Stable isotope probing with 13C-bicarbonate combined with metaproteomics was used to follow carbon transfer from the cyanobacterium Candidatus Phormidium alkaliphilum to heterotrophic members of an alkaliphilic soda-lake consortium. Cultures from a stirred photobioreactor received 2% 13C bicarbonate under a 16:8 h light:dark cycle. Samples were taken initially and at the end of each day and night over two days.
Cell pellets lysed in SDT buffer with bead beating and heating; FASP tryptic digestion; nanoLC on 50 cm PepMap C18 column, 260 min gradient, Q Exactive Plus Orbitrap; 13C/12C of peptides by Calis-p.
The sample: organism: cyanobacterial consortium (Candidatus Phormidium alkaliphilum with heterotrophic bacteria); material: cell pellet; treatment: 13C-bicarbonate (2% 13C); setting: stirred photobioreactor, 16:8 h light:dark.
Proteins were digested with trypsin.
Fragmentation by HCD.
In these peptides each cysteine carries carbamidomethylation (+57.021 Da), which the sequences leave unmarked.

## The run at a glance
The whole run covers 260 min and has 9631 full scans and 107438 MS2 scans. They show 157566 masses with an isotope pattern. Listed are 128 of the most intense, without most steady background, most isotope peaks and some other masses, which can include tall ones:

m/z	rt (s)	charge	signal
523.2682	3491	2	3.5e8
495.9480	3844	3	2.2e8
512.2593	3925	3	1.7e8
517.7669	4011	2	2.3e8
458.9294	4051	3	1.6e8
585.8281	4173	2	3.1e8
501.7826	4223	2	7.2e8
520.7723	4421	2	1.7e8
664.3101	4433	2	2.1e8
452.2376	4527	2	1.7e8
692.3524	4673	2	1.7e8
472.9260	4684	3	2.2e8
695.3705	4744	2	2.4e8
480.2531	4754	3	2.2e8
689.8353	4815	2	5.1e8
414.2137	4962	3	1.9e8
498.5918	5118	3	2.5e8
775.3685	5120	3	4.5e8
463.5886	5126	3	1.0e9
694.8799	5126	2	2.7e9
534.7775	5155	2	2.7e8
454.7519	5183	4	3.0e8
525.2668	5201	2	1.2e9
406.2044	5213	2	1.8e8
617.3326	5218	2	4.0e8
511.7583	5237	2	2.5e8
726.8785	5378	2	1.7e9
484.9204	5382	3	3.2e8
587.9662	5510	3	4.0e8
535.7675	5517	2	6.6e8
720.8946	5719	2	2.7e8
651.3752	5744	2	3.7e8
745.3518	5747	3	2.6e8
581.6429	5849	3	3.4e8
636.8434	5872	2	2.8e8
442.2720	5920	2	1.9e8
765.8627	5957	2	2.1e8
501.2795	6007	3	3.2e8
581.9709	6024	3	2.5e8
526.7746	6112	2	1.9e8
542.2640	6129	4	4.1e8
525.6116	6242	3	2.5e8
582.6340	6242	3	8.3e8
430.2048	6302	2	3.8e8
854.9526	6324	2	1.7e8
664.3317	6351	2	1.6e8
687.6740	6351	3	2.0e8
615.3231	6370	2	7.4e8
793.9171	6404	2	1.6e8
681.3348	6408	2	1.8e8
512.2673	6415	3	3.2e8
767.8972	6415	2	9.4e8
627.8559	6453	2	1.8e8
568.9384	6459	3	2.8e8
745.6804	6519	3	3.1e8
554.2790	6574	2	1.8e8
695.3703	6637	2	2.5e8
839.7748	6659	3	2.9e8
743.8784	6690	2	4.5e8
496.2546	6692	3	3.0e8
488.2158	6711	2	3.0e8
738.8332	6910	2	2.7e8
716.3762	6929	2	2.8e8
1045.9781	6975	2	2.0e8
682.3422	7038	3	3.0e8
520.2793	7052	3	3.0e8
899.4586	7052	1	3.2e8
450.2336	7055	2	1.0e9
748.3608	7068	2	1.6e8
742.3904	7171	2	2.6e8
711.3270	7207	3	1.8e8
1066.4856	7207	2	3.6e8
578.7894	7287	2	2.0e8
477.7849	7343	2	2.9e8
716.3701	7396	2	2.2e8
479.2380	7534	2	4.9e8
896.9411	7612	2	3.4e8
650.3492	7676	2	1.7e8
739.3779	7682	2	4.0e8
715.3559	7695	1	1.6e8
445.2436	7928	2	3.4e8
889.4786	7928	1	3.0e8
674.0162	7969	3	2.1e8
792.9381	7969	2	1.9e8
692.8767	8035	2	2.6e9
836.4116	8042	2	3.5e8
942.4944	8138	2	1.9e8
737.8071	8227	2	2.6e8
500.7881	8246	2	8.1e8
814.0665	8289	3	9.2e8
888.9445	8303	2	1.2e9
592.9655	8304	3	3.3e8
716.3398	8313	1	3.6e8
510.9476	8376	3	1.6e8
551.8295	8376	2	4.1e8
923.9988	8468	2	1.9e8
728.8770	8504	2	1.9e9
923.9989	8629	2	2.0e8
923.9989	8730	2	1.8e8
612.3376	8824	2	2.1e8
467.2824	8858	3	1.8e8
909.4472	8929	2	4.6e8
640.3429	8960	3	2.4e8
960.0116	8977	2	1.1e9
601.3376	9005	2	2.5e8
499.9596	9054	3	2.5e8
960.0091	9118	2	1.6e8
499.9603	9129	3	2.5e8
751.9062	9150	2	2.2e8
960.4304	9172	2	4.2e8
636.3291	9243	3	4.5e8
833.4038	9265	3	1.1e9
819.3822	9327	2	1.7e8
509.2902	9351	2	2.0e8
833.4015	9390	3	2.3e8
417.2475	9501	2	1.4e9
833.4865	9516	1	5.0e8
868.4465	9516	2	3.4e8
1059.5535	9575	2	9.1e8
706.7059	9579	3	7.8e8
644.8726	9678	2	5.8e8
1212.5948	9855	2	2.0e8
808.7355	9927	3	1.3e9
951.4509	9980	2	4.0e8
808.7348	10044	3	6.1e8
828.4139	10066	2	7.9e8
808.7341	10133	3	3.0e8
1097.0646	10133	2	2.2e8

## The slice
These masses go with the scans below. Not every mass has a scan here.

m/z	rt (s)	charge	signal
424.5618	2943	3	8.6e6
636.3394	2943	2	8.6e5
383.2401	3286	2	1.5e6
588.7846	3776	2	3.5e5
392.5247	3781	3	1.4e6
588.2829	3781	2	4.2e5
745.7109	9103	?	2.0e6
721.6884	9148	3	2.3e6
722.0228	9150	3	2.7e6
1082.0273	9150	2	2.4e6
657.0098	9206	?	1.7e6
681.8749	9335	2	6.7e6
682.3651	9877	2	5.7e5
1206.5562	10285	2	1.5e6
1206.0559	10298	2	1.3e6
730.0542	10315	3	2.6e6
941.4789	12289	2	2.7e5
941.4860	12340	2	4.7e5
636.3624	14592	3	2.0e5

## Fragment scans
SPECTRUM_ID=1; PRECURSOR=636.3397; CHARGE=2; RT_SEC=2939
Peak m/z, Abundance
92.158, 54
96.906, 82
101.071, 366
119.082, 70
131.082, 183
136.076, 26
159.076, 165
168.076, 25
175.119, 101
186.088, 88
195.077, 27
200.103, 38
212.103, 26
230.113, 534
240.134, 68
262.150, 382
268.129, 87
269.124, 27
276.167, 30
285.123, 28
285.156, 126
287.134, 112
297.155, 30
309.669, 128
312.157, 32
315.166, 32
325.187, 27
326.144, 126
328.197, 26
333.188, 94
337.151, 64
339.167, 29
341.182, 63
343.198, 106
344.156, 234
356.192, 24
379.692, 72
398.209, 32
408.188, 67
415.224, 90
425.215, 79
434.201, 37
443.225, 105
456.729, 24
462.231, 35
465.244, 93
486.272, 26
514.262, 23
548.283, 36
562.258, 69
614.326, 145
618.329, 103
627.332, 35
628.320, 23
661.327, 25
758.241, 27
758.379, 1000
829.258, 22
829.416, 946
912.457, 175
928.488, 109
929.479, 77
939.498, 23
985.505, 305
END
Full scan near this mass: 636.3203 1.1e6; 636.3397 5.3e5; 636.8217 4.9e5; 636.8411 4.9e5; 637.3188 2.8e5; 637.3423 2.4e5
Likeliest peptide: TQIPVDRETGR
Assignment confidence: 99%
Other candidates: none close
Annotated peaks: 175.119 y1; 333.188 y3; 462.231 y4; 618.329 y5; 309.669 y5++; 929.479 y8; 465.244 y8++; 230.113 b2; 343.198 b3; 939.498 b8; 912.457 y8-NH3; 456.729 y8-NH3++; 212.103 b2-H2O; 325.187 b3-H2O; 627.332 precursor-H2O++; 312.157 int PVD; 101.071 imm Q

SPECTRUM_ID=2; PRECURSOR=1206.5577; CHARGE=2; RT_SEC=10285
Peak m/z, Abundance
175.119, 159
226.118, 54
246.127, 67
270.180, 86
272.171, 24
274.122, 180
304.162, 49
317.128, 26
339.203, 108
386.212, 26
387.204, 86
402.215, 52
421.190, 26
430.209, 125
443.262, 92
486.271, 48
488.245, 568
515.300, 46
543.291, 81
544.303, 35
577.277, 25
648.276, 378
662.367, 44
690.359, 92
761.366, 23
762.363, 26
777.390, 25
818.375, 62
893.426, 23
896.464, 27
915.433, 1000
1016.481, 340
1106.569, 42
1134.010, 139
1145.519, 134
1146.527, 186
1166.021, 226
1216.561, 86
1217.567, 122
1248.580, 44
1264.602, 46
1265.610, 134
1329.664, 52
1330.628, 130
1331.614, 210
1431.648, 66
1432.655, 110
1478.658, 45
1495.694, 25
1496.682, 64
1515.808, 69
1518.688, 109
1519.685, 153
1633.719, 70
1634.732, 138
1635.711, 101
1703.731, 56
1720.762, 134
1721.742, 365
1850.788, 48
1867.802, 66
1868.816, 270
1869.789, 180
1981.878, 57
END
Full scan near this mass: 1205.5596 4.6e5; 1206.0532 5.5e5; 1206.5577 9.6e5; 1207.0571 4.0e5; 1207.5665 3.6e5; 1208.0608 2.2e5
Likeliest peptide: GVLCLFSDSTNAETPGLCPSER as its M+2 isotope
Assignment confidence: 98%
Other candidates: none close
Annotated peaks: 175.119 y1; 304.162 y2; 488.245 y4; 648.276 y5; 761.366 y6; 818.375 y7; 915.433 y8; 1016.481 y9; 1145.519 y10; 1216.561 y11; 1330.628 y12; 1431.648 y13; 1518.688 y14; 1633.719 y15; 1720.762 y16; 1867.802 y17; 270.180 b3; 430.209 b4; 543.291 b5; 690.359 b6; 777.390 b7; 1495.694 b14; 1703.731 y16-NH3; 1850.788 y17-NH3; 1248.580 b12-NH3; 1478.658 b14-NH3; 402.215 a4; 515.300 a5; 662.367 a6; 246.127 int LC-CO; 274.122 int LC; 387.204 int LCL; 421.190 int CLF; 486.271 int VLCL; 762.363 y6 iso1; 1146.527 y10 iso1; 1217.567 y11 iso1; 1432.655 y13 iso1; 1519.685 y14 iso1; 1634.732 y15 iso1; 1868.816 y17 iso1

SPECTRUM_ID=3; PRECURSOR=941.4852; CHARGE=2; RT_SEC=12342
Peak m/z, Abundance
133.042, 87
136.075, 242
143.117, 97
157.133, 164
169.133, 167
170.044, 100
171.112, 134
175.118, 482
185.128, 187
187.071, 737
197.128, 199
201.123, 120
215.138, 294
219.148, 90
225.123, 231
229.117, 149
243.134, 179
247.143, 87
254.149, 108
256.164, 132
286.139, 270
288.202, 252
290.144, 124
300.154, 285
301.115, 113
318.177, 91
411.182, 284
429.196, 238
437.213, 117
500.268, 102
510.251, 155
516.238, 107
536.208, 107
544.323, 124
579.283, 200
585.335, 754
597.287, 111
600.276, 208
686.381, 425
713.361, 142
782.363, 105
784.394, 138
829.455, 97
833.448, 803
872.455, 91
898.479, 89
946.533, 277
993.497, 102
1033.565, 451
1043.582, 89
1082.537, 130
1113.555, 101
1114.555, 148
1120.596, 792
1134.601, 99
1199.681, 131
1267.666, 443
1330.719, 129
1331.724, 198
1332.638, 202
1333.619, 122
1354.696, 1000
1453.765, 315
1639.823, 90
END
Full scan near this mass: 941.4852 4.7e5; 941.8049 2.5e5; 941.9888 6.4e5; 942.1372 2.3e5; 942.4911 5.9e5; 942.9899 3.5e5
Likeliest peptide: ELGEVSFSSIFTPAELR
Assignment confidence: 99%
Other candidates: none close
Annotated peaks: 175.118 y1; 288.202 y2; 585.335 y5; 686.381 y6; 833.448 y7; 946.533 y8; 1033.565 y9; 1120.596 y10; 1267.666 y11; 1354.696 y12; 1453.765 y13; 1639.823 y15; 243.134 b2; 300.154 b3; 429.196 b4; 225.123 b2-H2O; 411.182 b4-H2O; 510.251 b5-H2O; 597.287 b6-H2O; 215.138 a2; 143.117 int LG-CO; 171.112 int LG; 187.071 int GE; 201.123 int SI; 229.117 int EV; 286.139 int GEV

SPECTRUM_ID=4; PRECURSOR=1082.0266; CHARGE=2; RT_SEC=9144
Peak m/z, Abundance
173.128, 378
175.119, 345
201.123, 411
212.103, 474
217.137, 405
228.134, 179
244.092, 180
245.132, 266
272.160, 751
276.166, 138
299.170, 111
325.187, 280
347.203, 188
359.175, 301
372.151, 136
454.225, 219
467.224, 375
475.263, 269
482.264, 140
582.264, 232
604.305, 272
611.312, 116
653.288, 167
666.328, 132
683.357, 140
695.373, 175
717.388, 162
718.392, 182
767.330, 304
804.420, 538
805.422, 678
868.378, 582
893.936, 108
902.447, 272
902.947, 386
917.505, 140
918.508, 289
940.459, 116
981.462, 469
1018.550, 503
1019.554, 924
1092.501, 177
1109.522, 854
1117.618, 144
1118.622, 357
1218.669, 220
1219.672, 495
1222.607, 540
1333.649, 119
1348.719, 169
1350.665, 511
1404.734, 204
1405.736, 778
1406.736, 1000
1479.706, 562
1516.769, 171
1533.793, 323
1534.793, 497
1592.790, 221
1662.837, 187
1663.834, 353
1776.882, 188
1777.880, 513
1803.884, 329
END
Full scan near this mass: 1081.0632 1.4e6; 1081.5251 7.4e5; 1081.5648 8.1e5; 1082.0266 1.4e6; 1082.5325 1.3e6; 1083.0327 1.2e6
Likeliest peptide: MLNPNLEQIQLTNADYER as its M+1 isotope
Assignment confidence: 99%
Other candidates: none close
Annotated peaks: 175.119 y1; 467.224 y3; 653.288 y5; 767.330 y6; 868.378 y7; 981.462 y8; 1109.522 y9; 1222.607 y10; 1350.665 y11; 1479.706 y12; 1592.790 y13; 1803.884 y15; 902.447 y15++; 245.132 b2; 359.175 b3; 683.357 b6; 940.459 b8; 1092.501 y9-NH3; 893.936 y15-NH3++; 666.328 b6-NH3; 217.137 a2; 325.187 int LNP; 695.373 int PNLEQI; 902.947 y15++ iso1

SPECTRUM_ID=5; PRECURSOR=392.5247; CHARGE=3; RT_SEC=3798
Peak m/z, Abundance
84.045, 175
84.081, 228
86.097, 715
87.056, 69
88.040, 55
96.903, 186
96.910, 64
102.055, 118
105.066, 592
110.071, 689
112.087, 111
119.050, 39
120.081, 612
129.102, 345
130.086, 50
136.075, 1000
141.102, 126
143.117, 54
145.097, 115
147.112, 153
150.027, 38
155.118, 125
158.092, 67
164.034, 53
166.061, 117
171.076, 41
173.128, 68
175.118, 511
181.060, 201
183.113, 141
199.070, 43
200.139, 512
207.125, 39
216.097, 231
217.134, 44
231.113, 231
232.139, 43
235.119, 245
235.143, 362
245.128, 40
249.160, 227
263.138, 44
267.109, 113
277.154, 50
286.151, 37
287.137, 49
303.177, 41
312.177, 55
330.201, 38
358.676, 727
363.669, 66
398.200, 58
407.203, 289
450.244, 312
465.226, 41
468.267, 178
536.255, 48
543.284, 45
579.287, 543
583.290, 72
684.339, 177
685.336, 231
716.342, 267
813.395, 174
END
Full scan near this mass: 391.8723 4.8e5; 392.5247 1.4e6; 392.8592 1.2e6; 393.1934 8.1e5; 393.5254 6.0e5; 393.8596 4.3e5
Likeliest peptide: SQFPHEFQR
Assignment confidence: 99%
Other candidates: none close
Annotated peaks: 175.118 y1; 303.177 y2; 450.244 y3; 579.287 y4; 716.342 y5; 358.676 y5++; 813.395 y6; 407.203 y6++; 216.097 b2; 158.092 y1-NH3; 286.151 y2-NH3; 398.200 y6-H2O++; 536.255 y8-NH3++; 199.070 b2-NH3; 84.045 imm E-H2O; 102.055 imm E; 110.071 imm H; 112.087 imm R-NH3; 120.081 imm F

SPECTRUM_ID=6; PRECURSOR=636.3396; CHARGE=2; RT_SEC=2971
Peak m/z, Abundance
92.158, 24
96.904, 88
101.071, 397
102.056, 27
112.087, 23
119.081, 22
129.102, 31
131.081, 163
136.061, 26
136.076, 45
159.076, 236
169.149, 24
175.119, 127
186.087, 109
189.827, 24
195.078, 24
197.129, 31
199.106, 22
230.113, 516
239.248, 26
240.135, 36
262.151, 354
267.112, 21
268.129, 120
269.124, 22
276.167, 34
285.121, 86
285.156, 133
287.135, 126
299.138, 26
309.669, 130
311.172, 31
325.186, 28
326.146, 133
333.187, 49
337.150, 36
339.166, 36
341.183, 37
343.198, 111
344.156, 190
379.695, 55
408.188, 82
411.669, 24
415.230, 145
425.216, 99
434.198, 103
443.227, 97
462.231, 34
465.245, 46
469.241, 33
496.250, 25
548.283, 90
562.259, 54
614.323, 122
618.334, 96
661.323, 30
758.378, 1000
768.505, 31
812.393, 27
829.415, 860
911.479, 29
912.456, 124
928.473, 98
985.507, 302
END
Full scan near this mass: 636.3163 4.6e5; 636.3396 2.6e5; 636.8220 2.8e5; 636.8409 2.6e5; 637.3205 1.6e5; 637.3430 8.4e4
Same precursor as scan 1. The peaks in common include scan 1's b2, b3, y1, y3, y4, y5, y5++ and y8++.
Likeliest peptide: TQIPVDRETGR
Assignment confidence: 99%
Other candidates: none close
Annotated peaks: 175.119 y1; 333.187 y3; 462.231 y4; 618.334 y5; 309.669 y5++; 465.245 y8++; 230.113 b2; 343.198 b3; 911.479 y8-H2O; 912.456 y8-NH3; 325.186 b3-H2O; 101.071 imm Q; 102.056 imm E; 112.087 imm R-NH3

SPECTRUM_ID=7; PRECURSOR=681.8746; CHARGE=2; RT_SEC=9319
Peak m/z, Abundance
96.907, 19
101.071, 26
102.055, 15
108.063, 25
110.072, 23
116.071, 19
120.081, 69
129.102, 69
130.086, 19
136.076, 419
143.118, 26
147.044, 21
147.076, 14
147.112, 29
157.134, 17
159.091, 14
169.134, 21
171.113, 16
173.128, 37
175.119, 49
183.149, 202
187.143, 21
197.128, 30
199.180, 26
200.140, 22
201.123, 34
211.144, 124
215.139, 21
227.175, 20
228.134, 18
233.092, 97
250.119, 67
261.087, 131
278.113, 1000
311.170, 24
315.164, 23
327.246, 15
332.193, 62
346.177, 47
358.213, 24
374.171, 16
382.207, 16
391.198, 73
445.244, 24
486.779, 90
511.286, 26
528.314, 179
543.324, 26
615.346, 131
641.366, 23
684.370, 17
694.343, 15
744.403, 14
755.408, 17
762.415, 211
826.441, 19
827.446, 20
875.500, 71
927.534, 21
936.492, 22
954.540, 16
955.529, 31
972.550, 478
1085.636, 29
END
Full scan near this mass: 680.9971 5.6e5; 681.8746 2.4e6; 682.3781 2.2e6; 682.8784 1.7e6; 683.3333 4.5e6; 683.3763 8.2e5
Likeliest peptide: YNLPIFSPVNAK
Assignment confidence: 99%
Other candidates: none close
Annotated peaks: 147.112 y1; 332.193 y3; 528.314 y5; 615.346 y6; 762.415 y7; 875.500 y8; 972.550 y9; 486.779 y9++; 1085.636 y10; 543.324 y10++; 278.113 b2; 391.198 b3; 129.102 y1-H2O; 130.086 y1-NH3; 200.140 y2-H2O; 201.123 y2-NH3; 315.164 y3-NH3; 511.286 y5-NH3; 744.403 y7-H2O; 954.540 y9-H2O; 955.529 y9-NH3; 261.087 b2-NH3; 374.171 b3-NH3; 250.119 a2; 169.134 int PV-CO; 183.149 int LP-CO; 197.128 int PV; 211.144 int LP; 228.134 int NL; 311.170 int PVN; 358.213 int PIF; 382.207 int PVNA; 445.244 int PIFS; 641.366 int PIFSPV; 120.081 imm F; 136.076 imm Y

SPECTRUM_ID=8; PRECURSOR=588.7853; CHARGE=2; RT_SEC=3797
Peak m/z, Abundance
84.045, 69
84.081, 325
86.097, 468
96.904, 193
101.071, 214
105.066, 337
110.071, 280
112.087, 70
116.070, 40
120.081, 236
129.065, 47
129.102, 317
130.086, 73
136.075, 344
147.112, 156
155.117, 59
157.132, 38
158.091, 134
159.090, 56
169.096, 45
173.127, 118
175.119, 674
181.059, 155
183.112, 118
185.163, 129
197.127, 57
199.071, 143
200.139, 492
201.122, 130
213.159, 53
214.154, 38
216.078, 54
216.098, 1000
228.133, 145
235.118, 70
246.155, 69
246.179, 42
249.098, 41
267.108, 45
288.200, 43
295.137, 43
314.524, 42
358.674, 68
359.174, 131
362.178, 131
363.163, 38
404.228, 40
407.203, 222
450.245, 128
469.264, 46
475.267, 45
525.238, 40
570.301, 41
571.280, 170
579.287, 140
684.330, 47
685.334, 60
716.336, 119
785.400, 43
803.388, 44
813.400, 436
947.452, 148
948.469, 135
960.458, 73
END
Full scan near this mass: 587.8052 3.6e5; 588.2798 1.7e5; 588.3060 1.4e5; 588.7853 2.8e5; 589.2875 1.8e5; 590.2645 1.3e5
Likeliest peptide: SQFPHEFQR as its M+1 isotope
Assignment confidence: 99%
Other candidates: none close
Annotated peaks: 175.119 y1; 450.245 y3; 579.287 y4; 716.336 y5; 358.674 y5++; 813.400 y6; 407.203 y6++; 960.458 y7; 216.098 b2; 363.163 b3; 158.091 y1-NH3; 199.071 b2-NH3; 84.045 imm E-H2O; 101.071 imm Q; 110.071 imm H; 112.087 imm R-NH3; 120.081 imm F; 359.174 y5++ iso1

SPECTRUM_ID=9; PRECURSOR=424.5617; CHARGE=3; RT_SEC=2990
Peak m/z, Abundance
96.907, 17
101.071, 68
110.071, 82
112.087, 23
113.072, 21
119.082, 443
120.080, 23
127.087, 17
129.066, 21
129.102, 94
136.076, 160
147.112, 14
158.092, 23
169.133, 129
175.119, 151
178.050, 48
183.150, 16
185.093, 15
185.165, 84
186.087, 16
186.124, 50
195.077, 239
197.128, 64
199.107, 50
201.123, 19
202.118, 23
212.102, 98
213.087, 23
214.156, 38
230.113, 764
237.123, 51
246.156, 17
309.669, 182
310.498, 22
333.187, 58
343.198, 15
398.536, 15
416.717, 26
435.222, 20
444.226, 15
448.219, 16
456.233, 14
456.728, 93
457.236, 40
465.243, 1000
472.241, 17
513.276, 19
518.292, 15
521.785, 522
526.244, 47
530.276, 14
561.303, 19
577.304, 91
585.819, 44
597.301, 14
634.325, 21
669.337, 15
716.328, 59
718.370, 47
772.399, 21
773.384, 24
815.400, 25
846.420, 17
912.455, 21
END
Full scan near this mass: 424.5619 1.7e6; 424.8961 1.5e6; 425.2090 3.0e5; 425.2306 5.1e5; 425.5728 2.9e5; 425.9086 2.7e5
The same neutral mass as scan 6, at another charge and at about the same time. Shared peaks include that scan's b2, b3, y1, y3, y5++ and y8++.
Likeliest peptide: TQIPVDRETGR
Assignment confidence: 99%
Other candidates: none close
Annotated peaks: 175.119 y1; 333.187 y3; 309.669 y5++; 416.717 y7++; 465.243 y8++; 310.498 y8+++; 521.785 y9++; 585.819 y10++; 230.113 b2; 343.198 b3; 158.092 y1-NH3; 716.328 y6-NH3; 815.400 y7-NH3; 912.455 y8-NH3; 456.233 y8-H2O++; 456.728 y8-NH3++; 513.276 y9-NH3++; 577.304 y10-NH3++; 212.102 b2-H2O; 213.087 b2-NH3; 202.118 a2; 169.133 int PV-CO; 197.128 int PV; 597.301 int PVDRE; 101.071 imm Q; 112.087 imm R-NH3

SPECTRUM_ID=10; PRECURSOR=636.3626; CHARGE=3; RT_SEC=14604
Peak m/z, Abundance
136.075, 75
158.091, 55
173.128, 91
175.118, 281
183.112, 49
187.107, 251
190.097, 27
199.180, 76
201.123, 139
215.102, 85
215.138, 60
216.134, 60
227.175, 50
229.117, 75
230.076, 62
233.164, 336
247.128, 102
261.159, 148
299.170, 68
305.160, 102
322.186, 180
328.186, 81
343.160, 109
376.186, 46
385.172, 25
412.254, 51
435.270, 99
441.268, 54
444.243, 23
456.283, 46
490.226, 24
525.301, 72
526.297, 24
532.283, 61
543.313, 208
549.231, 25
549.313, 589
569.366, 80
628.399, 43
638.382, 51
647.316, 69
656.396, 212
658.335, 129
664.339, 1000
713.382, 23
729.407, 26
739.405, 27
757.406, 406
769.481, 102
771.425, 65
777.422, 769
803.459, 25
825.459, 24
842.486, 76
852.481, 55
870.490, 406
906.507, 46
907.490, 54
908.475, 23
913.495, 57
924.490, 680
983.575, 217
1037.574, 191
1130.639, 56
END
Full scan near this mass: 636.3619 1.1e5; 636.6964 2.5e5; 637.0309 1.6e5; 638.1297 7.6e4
Likeliest peptide: DVSKLDVLLFIDNIFR
Assignment confidence: 99%
Other candidates: none close
Annotated peaks: 175.118 y1; 322.186 y2; 435.270 y3; 549.313 y4; 664.339 y5; 777.422 y6; 924.490 y7; 1037.574 y8; 215.102 b2; 543.313 b5; 658.335 b6; 757.406 b7; 870.490 b8; 983.575 b9; 1130.639 b10; 158.091 y1-NH3; 305.160 y2-NH3; 532.283 y4-NH3; 647.316 y5-NH3; 525.301 b5-H2O; 852.481 b8-H2O; 187.107 a2; 729.407 a7; 199.180 int LL-CO; 201.123 int LD-CO; 216.134 int SK; 227.175 int LL; 229.117 int LD; 230.076 int DN; 233.164 int LF-CO; 261.159 int LF; 328.186 int LDV; 343.160 int IDN; 376.186 int FID; 441.268 int LDVL; 444.243 int SKLD; 456.283 int KLDV; 490.226 int FIDN

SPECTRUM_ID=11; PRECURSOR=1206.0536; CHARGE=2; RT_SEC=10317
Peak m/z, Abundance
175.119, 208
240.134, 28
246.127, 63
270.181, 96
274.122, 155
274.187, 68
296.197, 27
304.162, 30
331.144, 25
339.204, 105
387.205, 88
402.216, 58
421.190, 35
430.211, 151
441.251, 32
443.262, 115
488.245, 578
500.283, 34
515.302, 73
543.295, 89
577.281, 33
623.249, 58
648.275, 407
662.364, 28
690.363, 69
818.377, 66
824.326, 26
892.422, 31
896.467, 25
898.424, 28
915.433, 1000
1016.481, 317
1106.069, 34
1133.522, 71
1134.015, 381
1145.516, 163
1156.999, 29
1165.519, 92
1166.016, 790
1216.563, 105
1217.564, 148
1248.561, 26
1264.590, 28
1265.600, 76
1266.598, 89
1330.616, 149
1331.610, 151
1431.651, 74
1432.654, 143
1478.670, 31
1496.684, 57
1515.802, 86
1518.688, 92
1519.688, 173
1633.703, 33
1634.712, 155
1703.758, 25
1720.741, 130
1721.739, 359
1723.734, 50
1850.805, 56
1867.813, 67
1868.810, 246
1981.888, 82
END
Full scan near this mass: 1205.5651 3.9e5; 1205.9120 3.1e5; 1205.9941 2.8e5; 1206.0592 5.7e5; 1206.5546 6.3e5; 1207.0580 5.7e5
Likeliest peptide: GVLCLFSDSTNAETPGLCPSER as its M+1 isotope
Assignment confidence: 99%
Other candidates: none close
Annotated peaks: 175.119 y1; 304.162 y2; 488.245 y4; 648.275 y5; 818.377 y7; 915.433 y8; 1016.481 y9; 1145.516 y10; 1216.563 y11; 1431.651 y13; 1518.688 y14; 1633.703 y15; 1720.741 y16; 1867.813 y17; 270.181 b3; 430.211 b4; 543.295 b5; 690.363 b6; 892.422 b8; 1248.561 b12-NH3; 402.216 a4; 515.302 a5; 662.364 a6; 246.127 int LC-CO; 274.122 int LC; 331.144 int GLC; 387.205 int LCL; 421.190 int CLF; 1217.564 y11 iso1; 1432.654 y13 iso1; 1519.688 y14 iso1; 1634.712 y15 iso1; 1721.739 y16 iso1; 1868.810 y17 iso1

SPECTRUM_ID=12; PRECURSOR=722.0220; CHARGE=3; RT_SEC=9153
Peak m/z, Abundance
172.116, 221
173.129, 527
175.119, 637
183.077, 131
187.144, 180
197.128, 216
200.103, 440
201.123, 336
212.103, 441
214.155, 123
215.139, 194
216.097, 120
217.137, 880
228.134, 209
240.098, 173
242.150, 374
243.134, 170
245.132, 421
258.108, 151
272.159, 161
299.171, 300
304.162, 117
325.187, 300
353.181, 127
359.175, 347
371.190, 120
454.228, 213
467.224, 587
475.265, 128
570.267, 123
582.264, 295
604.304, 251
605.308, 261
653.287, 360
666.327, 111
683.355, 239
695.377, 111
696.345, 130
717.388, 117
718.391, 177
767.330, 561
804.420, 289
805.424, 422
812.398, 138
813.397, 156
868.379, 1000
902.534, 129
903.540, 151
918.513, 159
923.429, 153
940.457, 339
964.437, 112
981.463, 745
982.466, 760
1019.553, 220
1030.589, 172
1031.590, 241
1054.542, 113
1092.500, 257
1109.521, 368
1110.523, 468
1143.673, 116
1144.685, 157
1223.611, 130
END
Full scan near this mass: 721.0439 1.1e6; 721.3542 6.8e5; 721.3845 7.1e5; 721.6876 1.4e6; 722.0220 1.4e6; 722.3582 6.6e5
Likeliest peptide: MLNPNLEQIQLTNADYER as its M+2 isotope
Assignment confidence: 95%
Other candidates: none close
Annotated peaks: 175.119 y1; 304.162 y2; 467.224 y3; 653.287 y5; 767.330 y6; 868.379 y7; 981.463 y8; 1109.521 y9; 245.132 b2; 359.175 b3; 570.267 b5; 683.355 b6; 812.398 b7; 940.457 b8; 964.437 y8-NH3; 1092.500 y9-NH3; 666.327 b6-NH3; 923.429 b8-NH3; 217.137 a2; 187.144 int LT-CO; 197.128 int LT-H2O; 212.103 int NP; 214.155 int QI-CO; 215.139 int LT; 216.097 int TN; 228.134 int LN; 240.098 int EQ-H2O; 242.150 int QI; 243.134 int LE; 258.108 int EQ; 325.187 int LNP; 353.181 int LEQ-H2O; 371.190 int LEQ; 454.228 int PNLE; 813.397 b7 iso1; 982.466 y8 iso1; 1110.523 y9 iso1

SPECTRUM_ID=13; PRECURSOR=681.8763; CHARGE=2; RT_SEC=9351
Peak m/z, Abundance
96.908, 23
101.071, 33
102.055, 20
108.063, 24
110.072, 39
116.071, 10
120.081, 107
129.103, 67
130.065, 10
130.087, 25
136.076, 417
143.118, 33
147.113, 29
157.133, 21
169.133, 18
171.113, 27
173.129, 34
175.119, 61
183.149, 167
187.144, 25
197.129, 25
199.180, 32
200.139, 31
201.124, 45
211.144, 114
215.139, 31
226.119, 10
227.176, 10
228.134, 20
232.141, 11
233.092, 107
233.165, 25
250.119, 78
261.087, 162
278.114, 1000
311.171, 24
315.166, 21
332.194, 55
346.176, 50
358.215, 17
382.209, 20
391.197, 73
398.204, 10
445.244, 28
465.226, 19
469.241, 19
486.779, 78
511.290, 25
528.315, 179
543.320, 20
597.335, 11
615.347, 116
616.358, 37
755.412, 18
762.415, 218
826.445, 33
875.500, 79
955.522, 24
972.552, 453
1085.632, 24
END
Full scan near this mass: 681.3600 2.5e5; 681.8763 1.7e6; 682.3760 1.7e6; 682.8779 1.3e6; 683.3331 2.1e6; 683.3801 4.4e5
Same precursor as scan 7. Shared peaks include that scan's y5, y6, y7, y8, y9, y9++, y10 and y10++.
Likeliest peptide: YNLPIFSPVNAK
Assignment confidence: 99%
Other candidates: none close
Annotated peaks: 147.113 y1; 332.194 y3; 528.315 y5; 615.347 y6; 762.415 y7; 875.500 y8; 972.552 y9; 486.779 y9++; 1085.632 y10; 543.320 y10++; 278.114 b2; 391.197 b3; 129.103 y1-H2O; 130.087 y1-NH3; 200.139 y2-H2O; 201.124 y2-NH3; 315.166 y3-NH3; 511.290 y5-NH3; 597.335 y6-H2O; 955.522 y9-NH3; 261.087 b2-NH3; 250.119 a2; 169.133 int PV-CO; 183.149 int LP-CO; 197.129 int PV; 211.144 int LP; 228.134 int NL; 311.171 int PVN; 358.215 int PIF; 382.209 int PVNA; 398.204 int SPVN; 445.244 int PIFS; 120.081 imm F; 136.076 imm Y

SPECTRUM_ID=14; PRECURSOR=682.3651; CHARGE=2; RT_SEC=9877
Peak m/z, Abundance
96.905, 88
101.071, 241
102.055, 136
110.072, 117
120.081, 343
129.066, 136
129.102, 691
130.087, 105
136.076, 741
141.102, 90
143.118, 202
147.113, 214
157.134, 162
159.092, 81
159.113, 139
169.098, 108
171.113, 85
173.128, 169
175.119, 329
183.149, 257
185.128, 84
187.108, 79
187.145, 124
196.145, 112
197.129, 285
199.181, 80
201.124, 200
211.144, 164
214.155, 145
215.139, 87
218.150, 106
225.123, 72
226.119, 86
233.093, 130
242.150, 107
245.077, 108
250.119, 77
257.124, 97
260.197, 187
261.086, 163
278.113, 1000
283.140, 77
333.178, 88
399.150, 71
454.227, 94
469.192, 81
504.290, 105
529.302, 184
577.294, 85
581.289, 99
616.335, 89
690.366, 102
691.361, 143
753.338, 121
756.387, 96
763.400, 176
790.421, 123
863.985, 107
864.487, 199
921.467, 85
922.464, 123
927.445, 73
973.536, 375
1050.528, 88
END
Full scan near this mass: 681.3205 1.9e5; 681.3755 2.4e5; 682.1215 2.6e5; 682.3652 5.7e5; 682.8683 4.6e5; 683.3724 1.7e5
Relative to scan 13, the neutral mass is about 0.98 Da heavier. Recurring here: scan 13's b2 and y1. Moved by the same mass: that scan's y3 to 333.178, y5 to 529.302, y6 to 616.335, y7 to 763.400, y9 to 973.536.
Likeliest peptide: YNLPIFSPVN[+0.9840]AK
Assignment confidence: 98%
Other candidates: none close
Annotated peaks: 147.113 y1; 218.150 y2; 333.178 y3; 529.302 y5; 616.335 y6; 763.400 y7; 973.536 y9; 278.113 b2; 129.102 y1-H2O; 130.087 y1-NH3; 201.124 y2-NH3; 261.086 b2-NH3; 250.119 a2; 120.081 imm F; 136.076 imm Y

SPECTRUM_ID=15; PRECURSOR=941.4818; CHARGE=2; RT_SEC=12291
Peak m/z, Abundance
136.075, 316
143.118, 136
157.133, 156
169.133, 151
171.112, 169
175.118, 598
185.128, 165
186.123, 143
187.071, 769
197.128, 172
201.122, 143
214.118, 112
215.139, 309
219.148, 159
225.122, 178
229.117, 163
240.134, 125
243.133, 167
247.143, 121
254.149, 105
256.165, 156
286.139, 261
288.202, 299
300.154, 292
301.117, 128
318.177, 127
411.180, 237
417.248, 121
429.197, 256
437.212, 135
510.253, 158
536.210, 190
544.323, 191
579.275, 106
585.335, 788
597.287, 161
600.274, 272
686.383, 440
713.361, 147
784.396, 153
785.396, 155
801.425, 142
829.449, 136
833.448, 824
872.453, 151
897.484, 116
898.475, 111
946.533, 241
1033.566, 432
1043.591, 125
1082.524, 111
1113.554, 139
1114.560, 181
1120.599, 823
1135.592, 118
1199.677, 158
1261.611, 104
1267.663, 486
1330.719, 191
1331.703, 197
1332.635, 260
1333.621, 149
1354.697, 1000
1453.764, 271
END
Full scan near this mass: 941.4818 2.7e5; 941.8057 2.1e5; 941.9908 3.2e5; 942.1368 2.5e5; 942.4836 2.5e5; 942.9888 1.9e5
The same precursor as scan 3. The peaks in common include that scan's y6, y7, y8, y9, y10, y11, y12 and y13.
Likeliest peptide: ELGEVSFSSIFTPAELR
Assignment confidence: 99%
Other candidates: none close
Annotated peaks: 175.118 y1; 288.202 y2; 417.248 y3; 585.335 y5; 686.383 y6; 833.448 y7; 946.533 y8; 1033.566 y9; 1120.599 y10; 1267.663 y11; 1354.697 y12; 1453.764 y13; 243.133 b2; 300.154 b3; 429.197 b4; 225.122 b2-H2O; 510.253 b5-H2O; 597.287 b6-H2O; 215.139 a2; 143.118 int LG-CO; 171.112 int LG; 187.071 int GE; 201.122 int SI; 229.117 int EV; 286.139 int GEV

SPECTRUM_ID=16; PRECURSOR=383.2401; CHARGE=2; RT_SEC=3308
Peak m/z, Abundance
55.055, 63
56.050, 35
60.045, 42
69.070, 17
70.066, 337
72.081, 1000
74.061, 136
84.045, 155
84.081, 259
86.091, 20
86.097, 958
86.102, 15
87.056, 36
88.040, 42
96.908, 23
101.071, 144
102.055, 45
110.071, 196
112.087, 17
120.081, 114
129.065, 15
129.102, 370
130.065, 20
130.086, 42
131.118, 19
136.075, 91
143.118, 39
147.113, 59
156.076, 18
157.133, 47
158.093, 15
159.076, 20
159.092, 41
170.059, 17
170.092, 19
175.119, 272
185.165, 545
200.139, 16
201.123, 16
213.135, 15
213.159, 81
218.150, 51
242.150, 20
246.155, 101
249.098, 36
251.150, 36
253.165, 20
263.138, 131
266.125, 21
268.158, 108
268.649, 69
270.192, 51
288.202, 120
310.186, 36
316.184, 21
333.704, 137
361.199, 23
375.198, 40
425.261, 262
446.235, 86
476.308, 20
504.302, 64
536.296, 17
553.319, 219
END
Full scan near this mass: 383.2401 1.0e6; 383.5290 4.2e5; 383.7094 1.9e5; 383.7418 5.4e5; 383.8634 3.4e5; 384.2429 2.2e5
Likeliest peptide: not identified

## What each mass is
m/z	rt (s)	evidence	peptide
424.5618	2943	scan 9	TQIPVDRETGR
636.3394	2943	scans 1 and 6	TQIPVDRETGR
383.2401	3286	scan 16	unassigned
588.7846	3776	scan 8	SQFPHEFQR as its M+1 isotope
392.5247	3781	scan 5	SQFPHEFQR
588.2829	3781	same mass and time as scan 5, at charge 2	SQFPHEFQR
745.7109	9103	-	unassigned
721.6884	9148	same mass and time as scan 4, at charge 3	MLNPNLEQIQLTNADYER as its M+1 isotope
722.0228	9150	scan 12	MLNPNLEQIQLTNADYER as its M+2 isotope
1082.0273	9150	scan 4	MLNPNLEQIQLTNADYER as its M+1 isotope
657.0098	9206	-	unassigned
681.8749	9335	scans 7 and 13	YNLPIFSPVNAK
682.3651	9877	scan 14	YNLPIFSPVN[+0.9840]AK
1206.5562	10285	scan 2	GVLCLFSDSTNAETPGLCPSER as its M+2 isotope
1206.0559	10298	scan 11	GVLCLFSDSTNAETPGLCPSER as its M+1 isotope
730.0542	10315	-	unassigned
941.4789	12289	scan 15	ELGEVSFSSIFTPAELR
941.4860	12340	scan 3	ELGEVSFSSIFTPAELR
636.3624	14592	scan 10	DVSKLDVLLFIDNIFR